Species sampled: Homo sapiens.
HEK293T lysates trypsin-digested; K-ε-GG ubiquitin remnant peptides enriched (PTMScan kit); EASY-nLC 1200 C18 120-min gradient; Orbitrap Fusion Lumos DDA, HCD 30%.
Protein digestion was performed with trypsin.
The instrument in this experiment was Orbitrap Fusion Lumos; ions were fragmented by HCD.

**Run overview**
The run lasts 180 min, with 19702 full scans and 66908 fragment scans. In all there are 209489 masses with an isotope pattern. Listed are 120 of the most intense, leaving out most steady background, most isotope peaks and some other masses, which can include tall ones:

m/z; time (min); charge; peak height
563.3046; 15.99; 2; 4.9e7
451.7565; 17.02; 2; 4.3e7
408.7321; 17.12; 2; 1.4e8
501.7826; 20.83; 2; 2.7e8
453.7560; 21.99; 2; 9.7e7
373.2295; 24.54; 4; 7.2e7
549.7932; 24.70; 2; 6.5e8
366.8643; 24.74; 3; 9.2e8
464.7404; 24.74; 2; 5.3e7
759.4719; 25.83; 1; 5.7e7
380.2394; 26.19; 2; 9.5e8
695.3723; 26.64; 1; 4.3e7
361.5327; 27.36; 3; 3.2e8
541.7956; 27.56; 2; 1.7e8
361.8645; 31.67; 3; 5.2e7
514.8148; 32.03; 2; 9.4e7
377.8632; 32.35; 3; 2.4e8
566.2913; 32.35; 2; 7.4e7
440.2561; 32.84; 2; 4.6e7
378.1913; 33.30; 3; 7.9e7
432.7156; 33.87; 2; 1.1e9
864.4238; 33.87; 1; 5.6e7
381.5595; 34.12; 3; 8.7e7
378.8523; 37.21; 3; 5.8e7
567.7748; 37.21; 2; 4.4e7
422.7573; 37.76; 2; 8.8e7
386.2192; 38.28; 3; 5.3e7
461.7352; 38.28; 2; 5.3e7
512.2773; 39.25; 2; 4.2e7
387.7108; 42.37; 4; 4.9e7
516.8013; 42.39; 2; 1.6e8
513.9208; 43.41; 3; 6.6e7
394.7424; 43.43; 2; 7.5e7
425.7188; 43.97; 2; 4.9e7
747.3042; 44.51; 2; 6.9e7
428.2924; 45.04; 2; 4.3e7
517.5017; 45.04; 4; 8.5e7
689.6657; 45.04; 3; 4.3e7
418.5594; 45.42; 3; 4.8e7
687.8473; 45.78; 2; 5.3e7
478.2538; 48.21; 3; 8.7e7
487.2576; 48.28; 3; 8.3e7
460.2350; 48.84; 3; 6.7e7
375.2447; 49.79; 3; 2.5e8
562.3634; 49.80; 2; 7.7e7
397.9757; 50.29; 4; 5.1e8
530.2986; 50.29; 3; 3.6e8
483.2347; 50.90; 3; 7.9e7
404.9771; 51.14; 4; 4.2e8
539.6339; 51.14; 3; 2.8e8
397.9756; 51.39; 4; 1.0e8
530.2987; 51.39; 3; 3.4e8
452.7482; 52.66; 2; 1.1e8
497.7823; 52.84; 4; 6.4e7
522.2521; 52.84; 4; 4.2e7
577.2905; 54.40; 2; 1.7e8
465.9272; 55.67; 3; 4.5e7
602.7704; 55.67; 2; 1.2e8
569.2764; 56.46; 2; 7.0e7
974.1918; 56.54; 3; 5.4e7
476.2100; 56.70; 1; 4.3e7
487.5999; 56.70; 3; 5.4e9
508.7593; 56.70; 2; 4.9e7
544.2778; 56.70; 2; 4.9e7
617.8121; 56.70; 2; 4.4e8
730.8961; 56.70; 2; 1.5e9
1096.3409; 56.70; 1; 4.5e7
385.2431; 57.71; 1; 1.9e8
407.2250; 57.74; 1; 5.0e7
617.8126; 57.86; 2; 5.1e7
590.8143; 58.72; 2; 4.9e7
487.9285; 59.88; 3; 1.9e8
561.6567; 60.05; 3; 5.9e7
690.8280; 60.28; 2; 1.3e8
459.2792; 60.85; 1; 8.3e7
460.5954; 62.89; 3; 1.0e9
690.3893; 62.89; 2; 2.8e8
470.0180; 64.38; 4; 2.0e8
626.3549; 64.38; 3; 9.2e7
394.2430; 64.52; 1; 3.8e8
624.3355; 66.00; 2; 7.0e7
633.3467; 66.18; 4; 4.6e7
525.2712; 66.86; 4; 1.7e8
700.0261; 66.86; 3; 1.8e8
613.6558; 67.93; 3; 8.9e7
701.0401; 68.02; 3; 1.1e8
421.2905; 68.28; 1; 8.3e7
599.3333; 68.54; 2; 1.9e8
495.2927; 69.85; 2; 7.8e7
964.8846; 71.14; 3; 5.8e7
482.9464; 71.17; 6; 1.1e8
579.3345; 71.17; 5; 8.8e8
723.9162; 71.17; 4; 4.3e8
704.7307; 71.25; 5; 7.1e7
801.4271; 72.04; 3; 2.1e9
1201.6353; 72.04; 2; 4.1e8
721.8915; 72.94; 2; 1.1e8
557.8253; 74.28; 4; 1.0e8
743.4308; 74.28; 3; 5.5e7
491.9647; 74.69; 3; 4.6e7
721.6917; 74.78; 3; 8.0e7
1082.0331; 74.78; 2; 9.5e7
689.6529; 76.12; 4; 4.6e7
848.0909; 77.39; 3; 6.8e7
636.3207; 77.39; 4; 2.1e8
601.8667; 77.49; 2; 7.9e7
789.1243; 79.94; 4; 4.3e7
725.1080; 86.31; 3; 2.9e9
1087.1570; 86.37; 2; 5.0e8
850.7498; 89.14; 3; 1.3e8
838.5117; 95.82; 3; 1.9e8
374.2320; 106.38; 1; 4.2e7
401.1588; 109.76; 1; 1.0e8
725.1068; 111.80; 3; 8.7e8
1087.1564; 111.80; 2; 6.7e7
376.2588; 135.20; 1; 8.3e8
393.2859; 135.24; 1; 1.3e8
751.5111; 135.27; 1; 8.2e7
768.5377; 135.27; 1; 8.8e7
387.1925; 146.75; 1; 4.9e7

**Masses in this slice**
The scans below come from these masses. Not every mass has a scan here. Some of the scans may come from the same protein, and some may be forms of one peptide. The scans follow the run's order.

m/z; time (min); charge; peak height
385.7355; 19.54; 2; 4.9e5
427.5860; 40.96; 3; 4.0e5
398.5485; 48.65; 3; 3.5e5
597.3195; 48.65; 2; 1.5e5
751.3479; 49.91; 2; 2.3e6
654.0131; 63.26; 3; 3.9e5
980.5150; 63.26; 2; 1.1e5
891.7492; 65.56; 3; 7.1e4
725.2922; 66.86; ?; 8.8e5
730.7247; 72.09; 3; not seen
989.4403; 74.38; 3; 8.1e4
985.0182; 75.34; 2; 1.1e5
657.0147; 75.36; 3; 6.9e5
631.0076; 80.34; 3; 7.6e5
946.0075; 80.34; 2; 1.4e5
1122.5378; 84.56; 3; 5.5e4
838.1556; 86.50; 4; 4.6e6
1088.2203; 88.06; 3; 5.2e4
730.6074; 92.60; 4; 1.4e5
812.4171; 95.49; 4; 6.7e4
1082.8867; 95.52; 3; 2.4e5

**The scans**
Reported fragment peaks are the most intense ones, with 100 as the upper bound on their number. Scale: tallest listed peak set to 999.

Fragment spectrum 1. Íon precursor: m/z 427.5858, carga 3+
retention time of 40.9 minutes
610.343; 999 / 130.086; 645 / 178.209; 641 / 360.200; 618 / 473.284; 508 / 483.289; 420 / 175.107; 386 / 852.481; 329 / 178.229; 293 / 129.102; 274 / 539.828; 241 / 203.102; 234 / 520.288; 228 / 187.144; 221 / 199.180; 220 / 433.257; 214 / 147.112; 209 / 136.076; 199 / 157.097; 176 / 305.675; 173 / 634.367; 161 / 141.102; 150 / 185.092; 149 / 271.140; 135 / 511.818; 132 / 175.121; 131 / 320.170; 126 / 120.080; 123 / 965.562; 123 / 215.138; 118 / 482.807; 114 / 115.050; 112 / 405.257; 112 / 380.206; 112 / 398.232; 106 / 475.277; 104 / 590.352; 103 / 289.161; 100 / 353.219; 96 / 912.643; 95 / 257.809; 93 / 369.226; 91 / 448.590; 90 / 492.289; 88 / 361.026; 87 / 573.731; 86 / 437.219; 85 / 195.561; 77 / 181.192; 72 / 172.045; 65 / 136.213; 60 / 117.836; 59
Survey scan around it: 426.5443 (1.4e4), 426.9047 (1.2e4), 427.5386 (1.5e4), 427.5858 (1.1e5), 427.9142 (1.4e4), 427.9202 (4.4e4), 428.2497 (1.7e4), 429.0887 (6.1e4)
Call: TTLLK[GG]HIANR
How sure: 0.99
Protein: ATP-binding cassette sub-family F member 1 (ABCF1, Q8NE71)
Annotation:
175.121 → y1
289.161 → y2
360.200 → y3
473.284 → y4
610.343 → y5
305.675 → y5++
852.481 → y6
965.562 → y7
483.289 → y7++
539.828 → y8++
590.352 → y9++
203.102 → b2
185.092 → b2-H2O
175.107 → a2
187.144 → internal TL-CO
215.138 → internal TL
380.206 → internal K[GG]H

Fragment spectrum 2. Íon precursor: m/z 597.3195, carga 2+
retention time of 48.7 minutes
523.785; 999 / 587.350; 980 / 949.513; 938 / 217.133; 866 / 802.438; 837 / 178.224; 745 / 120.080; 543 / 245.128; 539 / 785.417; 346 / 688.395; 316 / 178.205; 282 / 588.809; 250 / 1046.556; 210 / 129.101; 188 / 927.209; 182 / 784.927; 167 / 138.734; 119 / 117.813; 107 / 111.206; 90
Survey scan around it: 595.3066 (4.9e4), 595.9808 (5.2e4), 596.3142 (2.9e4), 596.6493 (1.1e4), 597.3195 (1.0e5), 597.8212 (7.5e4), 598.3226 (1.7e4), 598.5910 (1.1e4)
Call: FPFNTPK[GG]TK
How sure: 0.95
Protein: Asparagine synthetase [glutamine-hydrolyzing] (ASNS, P08243)
Annotation:
587.350 → y4
688.395 → y5
802.438 → y6
949.513 → y7
1046.556 → y8
523.785 → y8++
245.128 → b2
129.101 → y1-H2O
785.417 → y6-NH3
217.133 → a2
588.809 → precursor-NH3++
120.080 → Imm-F

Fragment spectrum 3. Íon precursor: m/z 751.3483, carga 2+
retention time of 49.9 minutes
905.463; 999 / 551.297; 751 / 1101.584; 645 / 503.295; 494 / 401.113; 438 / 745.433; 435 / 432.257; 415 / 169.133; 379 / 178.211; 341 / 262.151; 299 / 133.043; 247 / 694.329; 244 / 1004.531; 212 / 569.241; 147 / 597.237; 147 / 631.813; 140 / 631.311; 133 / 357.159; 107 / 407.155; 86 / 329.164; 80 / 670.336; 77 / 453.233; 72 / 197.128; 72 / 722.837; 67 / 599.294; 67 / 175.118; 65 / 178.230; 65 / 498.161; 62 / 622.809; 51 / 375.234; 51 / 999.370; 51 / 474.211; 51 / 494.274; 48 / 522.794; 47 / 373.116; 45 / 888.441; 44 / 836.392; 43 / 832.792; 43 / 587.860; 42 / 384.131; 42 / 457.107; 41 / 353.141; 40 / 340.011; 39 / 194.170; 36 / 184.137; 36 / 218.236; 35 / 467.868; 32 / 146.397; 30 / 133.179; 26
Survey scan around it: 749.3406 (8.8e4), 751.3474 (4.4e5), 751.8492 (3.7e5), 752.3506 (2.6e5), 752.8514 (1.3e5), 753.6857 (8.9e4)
Call: [Gln->pyro-Glu]-QEC[Carbamidomethyl]PVC[Carbamidomethyl]K[GG]AGISR
How sure: 0.99
Protein: E3 ubiquitin-protein ligase RNF5 (RNF5, Q99942)
Annotation:
175.118 → y1
262.151 → y2
375.234 → y3
432.257 → y4
503.295 → y5
745.433 → y6
905.463 → y7
453.233 → y7++
1004.531 → y8
1101.584 → y9
551.297 → y9++
631.311 → y10++
401.113 → b3
498.161 → b4
597.237 → b5
888.441 → y7-NH3
373.116 → a3
569.241 → a5
169.133 → internal PV-CO
197.128 → internal PV
357.159 → internal C[Carbamidomethyl]PV
474.211 → internal C[Carbamidomethyl]K[GG]A
599.294 → internal PVC[Carbamidomethyl]K[GG]
670.336 → internal PVC[Carbamidomethyl]K[GG]A
133.043 → Imm-C(cam)
631.813 → y10++ isotope

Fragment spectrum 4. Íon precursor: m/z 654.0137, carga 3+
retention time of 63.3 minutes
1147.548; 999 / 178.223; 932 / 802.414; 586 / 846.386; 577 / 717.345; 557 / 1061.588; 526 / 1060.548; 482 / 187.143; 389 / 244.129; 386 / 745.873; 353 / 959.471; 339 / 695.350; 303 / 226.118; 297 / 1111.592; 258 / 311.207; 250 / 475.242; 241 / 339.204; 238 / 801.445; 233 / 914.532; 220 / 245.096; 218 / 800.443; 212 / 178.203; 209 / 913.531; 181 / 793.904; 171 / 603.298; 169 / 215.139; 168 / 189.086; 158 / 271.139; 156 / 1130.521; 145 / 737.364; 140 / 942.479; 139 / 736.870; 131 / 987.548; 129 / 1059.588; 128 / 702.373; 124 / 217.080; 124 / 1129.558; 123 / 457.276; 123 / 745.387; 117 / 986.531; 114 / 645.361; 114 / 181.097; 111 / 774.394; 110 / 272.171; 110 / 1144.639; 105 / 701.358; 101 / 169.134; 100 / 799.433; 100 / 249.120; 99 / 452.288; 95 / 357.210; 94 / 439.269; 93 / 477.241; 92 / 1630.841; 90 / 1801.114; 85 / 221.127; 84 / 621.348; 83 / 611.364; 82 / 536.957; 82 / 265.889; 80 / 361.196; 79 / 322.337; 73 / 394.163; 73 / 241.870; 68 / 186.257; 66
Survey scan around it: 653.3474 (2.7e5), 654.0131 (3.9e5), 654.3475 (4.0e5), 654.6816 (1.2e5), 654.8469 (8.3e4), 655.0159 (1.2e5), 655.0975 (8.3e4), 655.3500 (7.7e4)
Call: AATILTK[GG]STLENQNWR
How sure: 0.99
Protein: Condensin complex subunit 2 (NCAPH, Q15003)
Annotation:
361.196 → y2
475.242 → y3
603.298 → y4
717.345 → y5
846.386 → y6
959.471 → y7
1147.548 → y9
695.350 → y10++
745.873 → y11++
802.414 → y12++
244.129 → b3
357.210 → b4
1130.521 → y9-NH3
736.870 → y11-H2O++
737.364 → y11-NH3++
793.904 → y12-NH3++
226.118 → b3-H2O
339.204 → b4-H2O
452.288 → b5-H2O
187.143 → internal TI-CO
189.086 → internal ST
215.139 → internal TI
439.269 → internal LTK[GG]-H2O
457.276 → internal LTK[GG]

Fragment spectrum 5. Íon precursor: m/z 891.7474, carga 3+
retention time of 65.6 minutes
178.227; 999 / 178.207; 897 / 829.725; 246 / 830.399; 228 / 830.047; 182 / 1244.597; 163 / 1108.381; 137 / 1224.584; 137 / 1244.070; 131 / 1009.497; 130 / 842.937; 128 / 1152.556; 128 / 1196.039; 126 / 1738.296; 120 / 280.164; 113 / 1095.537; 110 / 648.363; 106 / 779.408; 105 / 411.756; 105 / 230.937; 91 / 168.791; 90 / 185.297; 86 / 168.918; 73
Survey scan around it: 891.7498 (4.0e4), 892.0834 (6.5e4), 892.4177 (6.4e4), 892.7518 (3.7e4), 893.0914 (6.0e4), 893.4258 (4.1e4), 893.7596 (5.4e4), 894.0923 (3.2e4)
Call: DAPSLEEVEGHVADGSATEMGTTK[GG]K
How sure: 0.60
Protein: Condensin complex subunit 2 (NCAPH, Q15003), if the peptide is right
Annotation:
648.363 → y5
779.408 → y6
1009.497 → y8
1224.584 → y11
1244.070 → y23++
829.725 → y23+++

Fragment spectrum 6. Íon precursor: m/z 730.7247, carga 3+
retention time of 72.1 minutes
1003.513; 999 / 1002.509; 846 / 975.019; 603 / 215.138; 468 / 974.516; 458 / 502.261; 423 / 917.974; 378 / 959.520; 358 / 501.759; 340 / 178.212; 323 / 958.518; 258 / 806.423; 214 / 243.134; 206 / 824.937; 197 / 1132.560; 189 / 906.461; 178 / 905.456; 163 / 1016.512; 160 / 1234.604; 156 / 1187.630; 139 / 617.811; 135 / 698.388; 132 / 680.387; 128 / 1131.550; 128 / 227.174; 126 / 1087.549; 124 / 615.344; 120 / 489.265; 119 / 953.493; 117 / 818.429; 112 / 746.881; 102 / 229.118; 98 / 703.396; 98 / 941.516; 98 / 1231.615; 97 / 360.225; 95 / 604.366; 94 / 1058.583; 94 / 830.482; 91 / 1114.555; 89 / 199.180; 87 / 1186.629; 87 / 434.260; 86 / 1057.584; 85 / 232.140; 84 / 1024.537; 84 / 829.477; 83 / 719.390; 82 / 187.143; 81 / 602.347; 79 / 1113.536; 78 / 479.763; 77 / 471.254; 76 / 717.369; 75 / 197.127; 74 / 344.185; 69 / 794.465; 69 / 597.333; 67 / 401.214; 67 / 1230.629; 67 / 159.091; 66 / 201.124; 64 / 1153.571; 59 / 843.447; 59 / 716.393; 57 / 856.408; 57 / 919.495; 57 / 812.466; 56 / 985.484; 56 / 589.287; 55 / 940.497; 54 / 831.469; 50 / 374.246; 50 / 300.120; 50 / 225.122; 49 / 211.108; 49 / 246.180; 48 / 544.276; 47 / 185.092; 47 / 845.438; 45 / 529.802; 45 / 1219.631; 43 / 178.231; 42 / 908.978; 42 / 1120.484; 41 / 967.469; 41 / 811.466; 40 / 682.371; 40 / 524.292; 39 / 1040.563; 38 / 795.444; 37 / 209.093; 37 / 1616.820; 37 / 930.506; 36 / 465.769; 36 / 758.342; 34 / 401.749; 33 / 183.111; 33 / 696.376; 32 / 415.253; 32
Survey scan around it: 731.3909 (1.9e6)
Call: EILWRPK[GG]EAFSDGITSVK
How sure: 0.99
Protein: Asparagine synthetase [glutamine-hydrolyzing] (ASNS, P08243)
Annotation:
246.180 → y2
434.260 → y4
604.366 → y6
719.390 → y7
806.423 → y8
953.493 → y9
1024.537 → y10
1153.571 → y11
746.881 → y13++
824.937 → y14++
917.974 → y15++
974.516 → y16++
243.134 → b2
795.444 → b6
908.978 → y15-H2O++
225.122 → b2-H2O
680.387 → b5-H2O
215.138 → a2
159.091 → Imm-W
975.019 → y16++ isotope

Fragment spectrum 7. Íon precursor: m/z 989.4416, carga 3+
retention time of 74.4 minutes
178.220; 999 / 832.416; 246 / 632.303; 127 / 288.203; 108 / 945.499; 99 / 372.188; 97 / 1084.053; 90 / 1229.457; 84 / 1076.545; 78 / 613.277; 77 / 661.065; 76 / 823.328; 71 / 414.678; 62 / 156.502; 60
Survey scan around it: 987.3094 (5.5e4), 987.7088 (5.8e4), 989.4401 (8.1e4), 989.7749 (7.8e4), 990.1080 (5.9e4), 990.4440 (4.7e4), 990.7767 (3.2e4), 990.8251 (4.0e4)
Call: SWK[GG]EPC[Carbamidomethyl]QVQSC[Carbamidomethyl]QEEMISLGDGDIR
How sure: 0.60
Protein: Condensin complex subunit 2 (NCAPH, Q15003), if the peptide is right
Annotation:
288.203 → y2
632.303 → y6
832.416 → y8
945.499 → y9
1076.545 → y10
613.277 → internal PC[Carbamidomethyl]QVQ

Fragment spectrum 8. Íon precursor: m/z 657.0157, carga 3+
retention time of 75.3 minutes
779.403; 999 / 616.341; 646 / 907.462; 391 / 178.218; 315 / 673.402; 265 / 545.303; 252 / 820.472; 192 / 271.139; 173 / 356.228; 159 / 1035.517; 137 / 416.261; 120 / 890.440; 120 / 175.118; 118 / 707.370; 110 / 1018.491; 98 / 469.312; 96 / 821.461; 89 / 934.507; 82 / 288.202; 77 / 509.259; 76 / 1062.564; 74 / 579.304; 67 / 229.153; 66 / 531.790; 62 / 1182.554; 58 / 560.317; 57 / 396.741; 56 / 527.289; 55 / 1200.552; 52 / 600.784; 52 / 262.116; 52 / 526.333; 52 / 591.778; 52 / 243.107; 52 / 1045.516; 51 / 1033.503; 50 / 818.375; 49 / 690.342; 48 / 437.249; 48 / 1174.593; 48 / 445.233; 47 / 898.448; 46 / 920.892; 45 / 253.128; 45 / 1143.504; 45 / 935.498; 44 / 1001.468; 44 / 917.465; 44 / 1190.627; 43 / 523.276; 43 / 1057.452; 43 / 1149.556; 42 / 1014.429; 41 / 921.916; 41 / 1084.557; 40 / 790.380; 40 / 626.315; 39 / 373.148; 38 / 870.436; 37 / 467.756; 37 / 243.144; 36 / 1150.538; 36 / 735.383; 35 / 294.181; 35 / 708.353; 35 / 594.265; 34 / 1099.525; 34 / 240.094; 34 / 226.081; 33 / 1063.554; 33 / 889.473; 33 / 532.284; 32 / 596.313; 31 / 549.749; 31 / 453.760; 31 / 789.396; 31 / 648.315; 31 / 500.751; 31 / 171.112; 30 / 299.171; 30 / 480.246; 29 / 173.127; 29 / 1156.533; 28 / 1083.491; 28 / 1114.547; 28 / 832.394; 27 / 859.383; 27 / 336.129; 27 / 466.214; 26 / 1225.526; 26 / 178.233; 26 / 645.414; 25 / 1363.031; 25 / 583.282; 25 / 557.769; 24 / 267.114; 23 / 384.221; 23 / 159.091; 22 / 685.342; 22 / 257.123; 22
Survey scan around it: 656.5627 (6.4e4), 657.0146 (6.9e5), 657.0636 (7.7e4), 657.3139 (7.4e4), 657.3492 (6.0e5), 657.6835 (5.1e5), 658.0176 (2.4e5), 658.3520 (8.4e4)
Call: LK[GG]IGFFNQQYAEQLR
How sure: 0.99
Protein: ATP-binding cassette sub-family F member 1 (ABCF1, Q8NE71)
Annotation:
175.118 → y1
288.202 → y2
416.261 → y3
545.303 → y4
616.341 → y5
779.403 → y6
907.462 → y7
1035.517 → y8
1149.556 → y9
356.228 → b2
469.312 → b3
526.333 → b4
673.402 → b5
820.472 → b6
934.507 → b7
467.756 → b7++
1062.564 → b8
531.790 → b8++
1190.627 → b9
527.289 → y4-H2O
890.440 → y7-NH3
445.233 → y7-H2O++
1018.491 → y8-NH3
509.259 → y8-H2O++
523.276 → b8-NH3++
171.112 → internal IG
243.107 → internal NQ
257.123 → internal QQ
262.116 → internal FN
560.317 → internal K[GG]IGF

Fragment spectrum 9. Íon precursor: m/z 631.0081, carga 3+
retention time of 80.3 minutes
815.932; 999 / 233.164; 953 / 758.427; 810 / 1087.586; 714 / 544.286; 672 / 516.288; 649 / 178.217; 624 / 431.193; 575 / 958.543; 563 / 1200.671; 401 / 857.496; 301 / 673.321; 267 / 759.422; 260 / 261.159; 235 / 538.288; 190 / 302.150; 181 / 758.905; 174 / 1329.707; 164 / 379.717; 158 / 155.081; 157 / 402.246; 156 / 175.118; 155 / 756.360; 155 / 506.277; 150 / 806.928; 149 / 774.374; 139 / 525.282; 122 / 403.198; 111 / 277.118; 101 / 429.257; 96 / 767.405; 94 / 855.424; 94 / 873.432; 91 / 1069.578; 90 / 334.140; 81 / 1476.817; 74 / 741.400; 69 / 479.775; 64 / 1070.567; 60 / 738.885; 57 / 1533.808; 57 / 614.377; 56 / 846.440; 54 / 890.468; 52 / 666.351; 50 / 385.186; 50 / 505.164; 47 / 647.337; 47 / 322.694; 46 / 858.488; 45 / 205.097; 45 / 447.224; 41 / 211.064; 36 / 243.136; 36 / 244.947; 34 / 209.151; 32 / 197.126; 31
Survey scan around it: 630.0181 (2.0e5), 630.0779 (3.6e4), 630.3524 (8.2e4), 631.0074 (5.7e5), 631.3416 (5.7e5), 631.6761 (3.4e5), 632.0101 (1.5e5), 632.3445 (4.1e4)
Call: LFPGFEIETVK[GG]NNLR
How sure: 0.99
Protein: Asparagine synthetase [glutamine-hydrolyzing] (ASNS, P08243)
Annotation:
175.118 → y1
402.246 → y3
516.288 → y4
758.427 → y5
379.717 → y5++
857.496 → y6
958.543 → y7
479.775 → y7++
1087.586 → y8
1200.671 → y9
1329.707 → y10
1533.808 → y12
767.405 → y12++
815.932 → y13++
544.286 → y13+++
261.159 → b2
741.400 → y5-NH3
1069.578 → y8-H2O
1070.567 → y8-NH3
806.928 → y13-H2O++
233.164 → a2
155.081 → internal PG
205.097 → internal GF
243.136 → internal EI
277.118 → internal FE
302.150 → internal FPG
334.140 → internal GFE
431.193 → internal PGFE
447.224 → internal GFEI
673.321 → internal PGFEIE

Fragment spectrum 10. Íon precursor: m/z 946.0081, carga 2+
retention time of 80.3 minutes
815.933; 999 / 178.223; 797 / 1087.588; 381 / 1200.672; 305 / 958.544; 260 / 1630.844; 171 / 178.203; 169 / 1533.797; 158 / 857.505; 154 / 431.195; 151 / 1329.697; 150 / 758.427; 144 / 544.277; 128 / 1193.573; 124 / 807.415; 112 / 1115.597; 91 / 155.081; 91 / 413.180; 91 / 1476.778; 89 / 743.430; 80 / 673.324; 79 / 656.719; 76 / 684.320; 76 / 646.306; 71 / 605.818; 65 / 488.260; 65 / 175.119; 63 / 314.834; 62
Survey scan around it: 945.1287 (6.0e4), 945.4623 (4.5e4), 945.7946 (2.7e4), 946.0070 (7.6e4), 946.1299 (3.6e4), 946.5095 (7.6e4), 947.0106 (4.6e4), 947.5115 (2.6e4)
Same neutral mass as scan 9, in a different charge state and at about the same time. Shared peaks include that scan's y1, y5, y6, y7, y8, y9, y12 and y13++.
Call: LFPGFEIETVK[GG]NNLR
How sure: 0.99
Protein: Asparagine synthetase [glutamine-hydrolyzing] (ASNS, P08243)
Annotation:
175.119 → y1
758.427 → y5
857.505 → y6
958.544 → y7
1087.588 → y8
1200.672 → y9
1476.778 → y11
1533.797 → y12
1630.844 → y13
815.933 → y13++
807.415 → y13-NH3++
155.081 → internal PG
431.195 → internal PGFE
544.277 → internal PGFEI
673.324 → internal PGFEIE

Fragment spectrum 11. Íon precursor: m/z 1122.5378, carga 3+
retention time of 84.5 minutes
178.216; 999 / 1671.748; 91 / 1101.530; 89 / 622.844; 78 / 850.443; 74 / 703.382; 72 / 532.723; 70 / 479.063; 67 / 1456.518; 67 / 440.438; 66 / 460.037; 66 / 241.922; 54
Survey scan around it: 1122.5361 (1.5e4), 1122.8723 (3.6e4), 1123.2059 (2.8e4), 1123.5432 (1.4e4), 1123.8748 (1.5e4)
Call: ILQEYVEHQVDDAMM[Oxidation]ANAAQK[GG]FPFNTPK
How sure: 0.30
Close rivals: ILQEYVEHQVDDAM[Oxidation]MANAAQK[GG]FPFNTPK - 0.30
Too few site-determining ions to place the modification firmly.
Protein: Asparagine synthetase [glutamine-hydrolyzing] (ASNS, P08243), if the peptide is right
Annotation, assuming the first:
703.382 → y6
850.443 → y7
1671.748 → b14

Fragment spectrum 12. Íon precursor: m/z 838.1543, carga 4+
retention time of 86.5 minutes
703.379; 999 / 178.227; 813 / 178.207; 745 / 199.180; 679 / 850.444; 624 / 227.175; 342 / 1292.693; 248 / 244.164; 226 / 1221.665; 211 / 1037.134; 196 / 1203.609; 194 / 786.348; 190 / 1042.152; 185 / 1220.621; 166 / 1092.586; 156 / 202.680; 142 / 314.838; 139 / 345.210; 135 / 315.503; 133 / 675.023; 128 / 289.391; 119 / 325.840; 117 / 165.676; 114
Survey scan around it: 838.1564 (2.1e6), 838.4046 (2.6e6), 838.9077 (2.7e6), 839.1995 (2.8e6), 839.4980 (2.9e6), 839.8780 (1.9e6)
Call: ILQEYVEHQVDDAMMANAAQK[GG]FPFNTPK
How sure: 0.90
Protein: Asparagine synthetase [glutamine-hydrolyzing] (ASNS, P08243)
Annotation:
244.164 → y2
345.210 → y3
703.379 → y6
850.444 → y7
1092.586 → y8
1220.621 → y9
227.175 → b2
1203.609 → y9-NH3
199.180 → a2

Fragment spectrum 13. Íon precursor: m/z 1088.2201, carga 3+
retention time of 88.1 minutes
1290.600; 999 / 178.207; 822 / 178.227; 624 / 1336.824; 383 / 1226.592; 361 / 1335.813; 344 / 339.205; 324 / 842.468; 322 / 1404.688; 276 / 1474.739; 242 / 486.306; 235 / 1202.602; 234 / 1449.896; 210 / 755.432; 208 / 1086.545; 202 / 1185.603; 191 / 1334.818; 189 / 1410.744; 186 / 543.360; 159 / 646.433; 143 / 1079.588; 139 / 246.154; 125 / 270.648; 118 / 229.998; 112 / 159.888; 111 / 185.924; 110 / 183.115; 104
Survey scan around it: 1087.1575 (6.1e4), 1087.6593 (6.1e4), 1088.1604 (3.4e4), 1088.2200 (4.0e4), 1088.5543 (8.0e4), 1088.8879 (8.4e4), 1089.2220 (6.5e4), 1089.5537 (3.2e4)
Call: QLK[GG]EAQVQYPLQTFAIGM[Oxidation]EDSPDLLAAR
How sure: 0.90
Protein: Asparagine synthetase [glutamine-hydrolyzing] (ASNS, P08243)
Annotation:
246.154 → y2
543.360 → y5
755.432 → y7
842.468 → y8
1086.545 → y10
1290.600 → y12
1474.739 → y14
1202.602 → b9
1226.592 → y12-CH4SO
1185.603 → b9-NH3

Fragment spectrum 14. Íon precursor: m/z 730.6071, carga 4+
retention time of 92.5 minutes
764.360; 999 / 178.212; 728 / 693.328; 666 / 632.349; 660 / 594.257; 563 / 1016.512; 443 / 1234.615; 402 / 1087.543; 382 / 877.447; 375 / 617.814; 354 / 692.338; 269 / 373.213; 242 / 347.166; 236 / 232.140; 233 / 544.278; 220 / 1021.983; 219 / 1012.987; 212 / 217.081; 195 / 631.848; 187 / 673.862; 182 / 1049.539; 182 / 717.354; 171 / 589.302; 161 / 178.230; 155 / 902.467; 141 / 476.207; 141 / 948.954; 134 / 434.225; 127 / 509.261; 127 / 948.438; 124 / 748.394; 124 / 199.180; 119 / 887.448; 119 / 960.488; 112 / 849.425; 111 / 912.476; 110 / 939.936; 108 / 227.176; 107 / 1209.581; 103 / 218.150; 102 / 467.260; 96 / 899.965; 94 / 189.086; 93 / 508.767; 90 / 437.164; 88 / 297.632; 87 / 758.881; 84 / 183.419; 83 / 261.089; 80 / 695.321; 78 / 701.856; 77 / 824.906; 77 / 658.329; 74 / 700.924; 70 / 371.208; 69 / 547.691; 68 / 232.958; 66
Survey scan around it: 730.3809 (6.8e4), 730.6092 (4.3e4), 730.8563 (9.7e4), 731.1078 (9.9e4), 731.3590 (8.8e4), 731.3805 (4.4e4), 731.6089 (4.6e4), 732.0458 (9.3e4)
Call: DTYGVRPLFK[GG]AMTEDGFLAVC[Carbamidomethyl]SEAK
How sure: 0.99
Protein: Asparagine synthetase [glutamine-hydrolyzing] (ASNS, P08243)
Annotation:
218.150 → y2
434.225 → y4
594.257 → y5
297.632 → y5++
693.328 → y6
347.166 → y6++
764.360 → y7
877.447 → y8
217.081 → b2
437.164 → b4
692.338 → b6
902.467 → b8
1049.539 → b9
948.438 → b16++
1021.983 → b17++
939.936 → b16-NH3++
1012.987 → b17-H2O++
189.086 → a2

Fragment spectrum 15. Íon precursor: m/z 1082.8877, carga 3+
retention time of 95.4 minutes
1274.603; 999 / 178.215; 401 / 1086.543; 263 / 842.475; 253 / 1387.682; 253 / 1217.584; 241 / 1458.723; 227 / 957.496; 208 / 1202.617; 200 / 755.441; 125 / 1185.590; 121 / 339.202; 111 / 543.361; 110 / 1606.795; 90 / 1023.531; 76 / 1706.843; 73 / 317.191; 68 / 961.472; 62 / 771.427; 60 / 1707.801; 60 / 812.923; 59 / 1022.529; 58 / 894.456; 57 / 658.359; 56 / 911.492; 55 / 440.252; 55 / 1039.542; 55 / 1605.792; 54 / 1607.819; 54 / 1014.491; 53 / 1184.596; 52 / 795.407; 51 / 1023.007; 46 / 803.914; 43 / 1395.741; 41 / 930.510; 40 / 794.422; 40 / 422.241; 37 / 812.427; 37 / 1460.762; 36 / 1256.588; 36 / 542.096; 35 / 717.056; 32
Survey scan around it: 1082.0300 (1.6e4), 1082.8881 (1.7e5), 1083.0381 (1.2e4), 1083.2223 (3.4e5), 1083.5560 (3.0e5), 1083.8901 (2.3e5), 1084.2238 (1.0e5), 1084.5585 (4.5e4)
Relative to scan 13, this peptide measures about 16.00 Da lighter. The peaks in common include that scan's b9, y5, y7, y8 and y10. Moved by the same mass: that scan's y12 to 1274.603, y14 to 1458.723.
Call: QLK[GG]EAQVQYPLQTFAIGMEDSPDLLAAR
How sure: 0.99
Protein: Asparagine synthetase [glutamine-hydrolyzing] (ASNS, P08243)
Annotation:
317.191 → y3
543.361 → y5
755.441 → y7
842.475 → y8
957.496 → y9
1086.543 → y10
1217.584 → y11
1274.603 → y12
1387.682 → y13
1458.723 → y14
1605.792 → y15
1706.843 → y16
1023.007 → y19++
812.427 → b6
911.492 → b7
1039.542 → b8
1202.617 → b9
1256.588 → y12-H2O
794.422 → b6-H2O
795.407 → b6-NH3
894.456 → b7-NH3
1022.529 → b8-NH3
1184.596 → b9-H2O
1185.590 → b9-NH3
1395.741 → b11-NH3
812.923 → b13-NH3++
339.202 → internal PLQ
440.252 → internal PLQT
658.359 → internal PLQTFA
1606.795 → y15 isotope

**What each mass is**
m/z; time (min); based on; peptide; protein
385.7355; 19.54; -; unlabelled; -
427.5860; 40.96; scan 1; TTLLK[GG]HIANR; ABCF1
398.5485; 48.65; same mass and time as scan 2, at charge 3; FPFNTPK[GG]TK; ASNS
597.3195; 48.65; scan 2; FPFNTPK[GG]TK; ASNS
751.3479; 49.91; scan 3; [Gln->pyro-Glu]-QEC[Carbamidomethyl]PVC[Carbamidomethyl]K[GG]AGISR; RNF5
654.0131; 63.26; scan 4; AATILTK[GG]STLENQNWR; NCAPH
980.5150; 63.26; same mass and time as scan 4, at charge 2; AATILTK[GG]STLENQNWR; NCAPH
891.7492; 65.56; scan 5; DAPSLEEVEGHVADGSATEMGTTK[GG]K (uncertain); NCAPH, if the peptide is right
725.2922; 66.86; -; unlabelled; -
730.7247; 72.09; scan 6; EILWRPK[GG]EAFSDGITSVK; ASNS
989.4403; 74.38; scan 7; SWK[GG]EPC[Carbamidomethyl]QVQSC[Carbamidomethyl]QEEMISLGDGDIR (uncertain); NCAPH, if the peptide is right
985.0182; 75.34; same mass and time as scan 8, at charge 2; LK[GG]IGFFNQQYAEQLR; ABCF1
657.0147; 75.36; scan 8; LK[GG]IGFFNQQYAEQLR; ABCF1
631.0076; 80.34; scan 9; LFPGFEIETVK[GG]NNLR; ASNS
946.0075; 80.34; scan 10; LFPGFEIETVK[GG]NNLR; ASNS
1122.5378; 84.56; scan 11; ILQEYVEHQVDDAMM[Oxidation]ANAAQK[GG]FPFNTPK (only a guess); ASNS, if the peptide is right
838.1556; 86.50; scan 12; ILQEYVEHQVDDAMMANAAQK[GG]FPFNTPK; ASNS
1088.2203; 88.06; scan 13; QLK[GG]EAQVQYPLQTFAIGM[Oxidation]EDSPDLLAAR; ASNS
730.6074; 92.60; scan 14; DTYGVRPLFK[GG]AMTEDGFLAVC[Carbamidomethyl]SEAK; ASNS
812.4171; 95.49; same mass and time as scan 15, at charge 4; QLK[GG]EAQVQYPLQTFAIGMEDSPDLLAAR; ASNS
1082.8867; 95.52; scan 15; QLK[GG]EAQVQYPLQTFAIGMEDSPDLLAAR; ASNS

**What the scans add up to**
- Scans 1 and 8: 2 peptides of ATP-binding cassette sub-family F member 1 (ABCF1, Q8NE71). These scans cover residues 343-352 and 688-702 of its 845 residues.
- Scans 2, 6, 9, 10, 12, 13, 14 and 15: 6 peptides of Asparagine synthetase [glutamine-hydrolyzing] (ASNS, P08243). These scans cover residues 138-162, 222-236, 273-300, 461-478 and 484-513 of its 561 residues. Scan 11 may belong here too.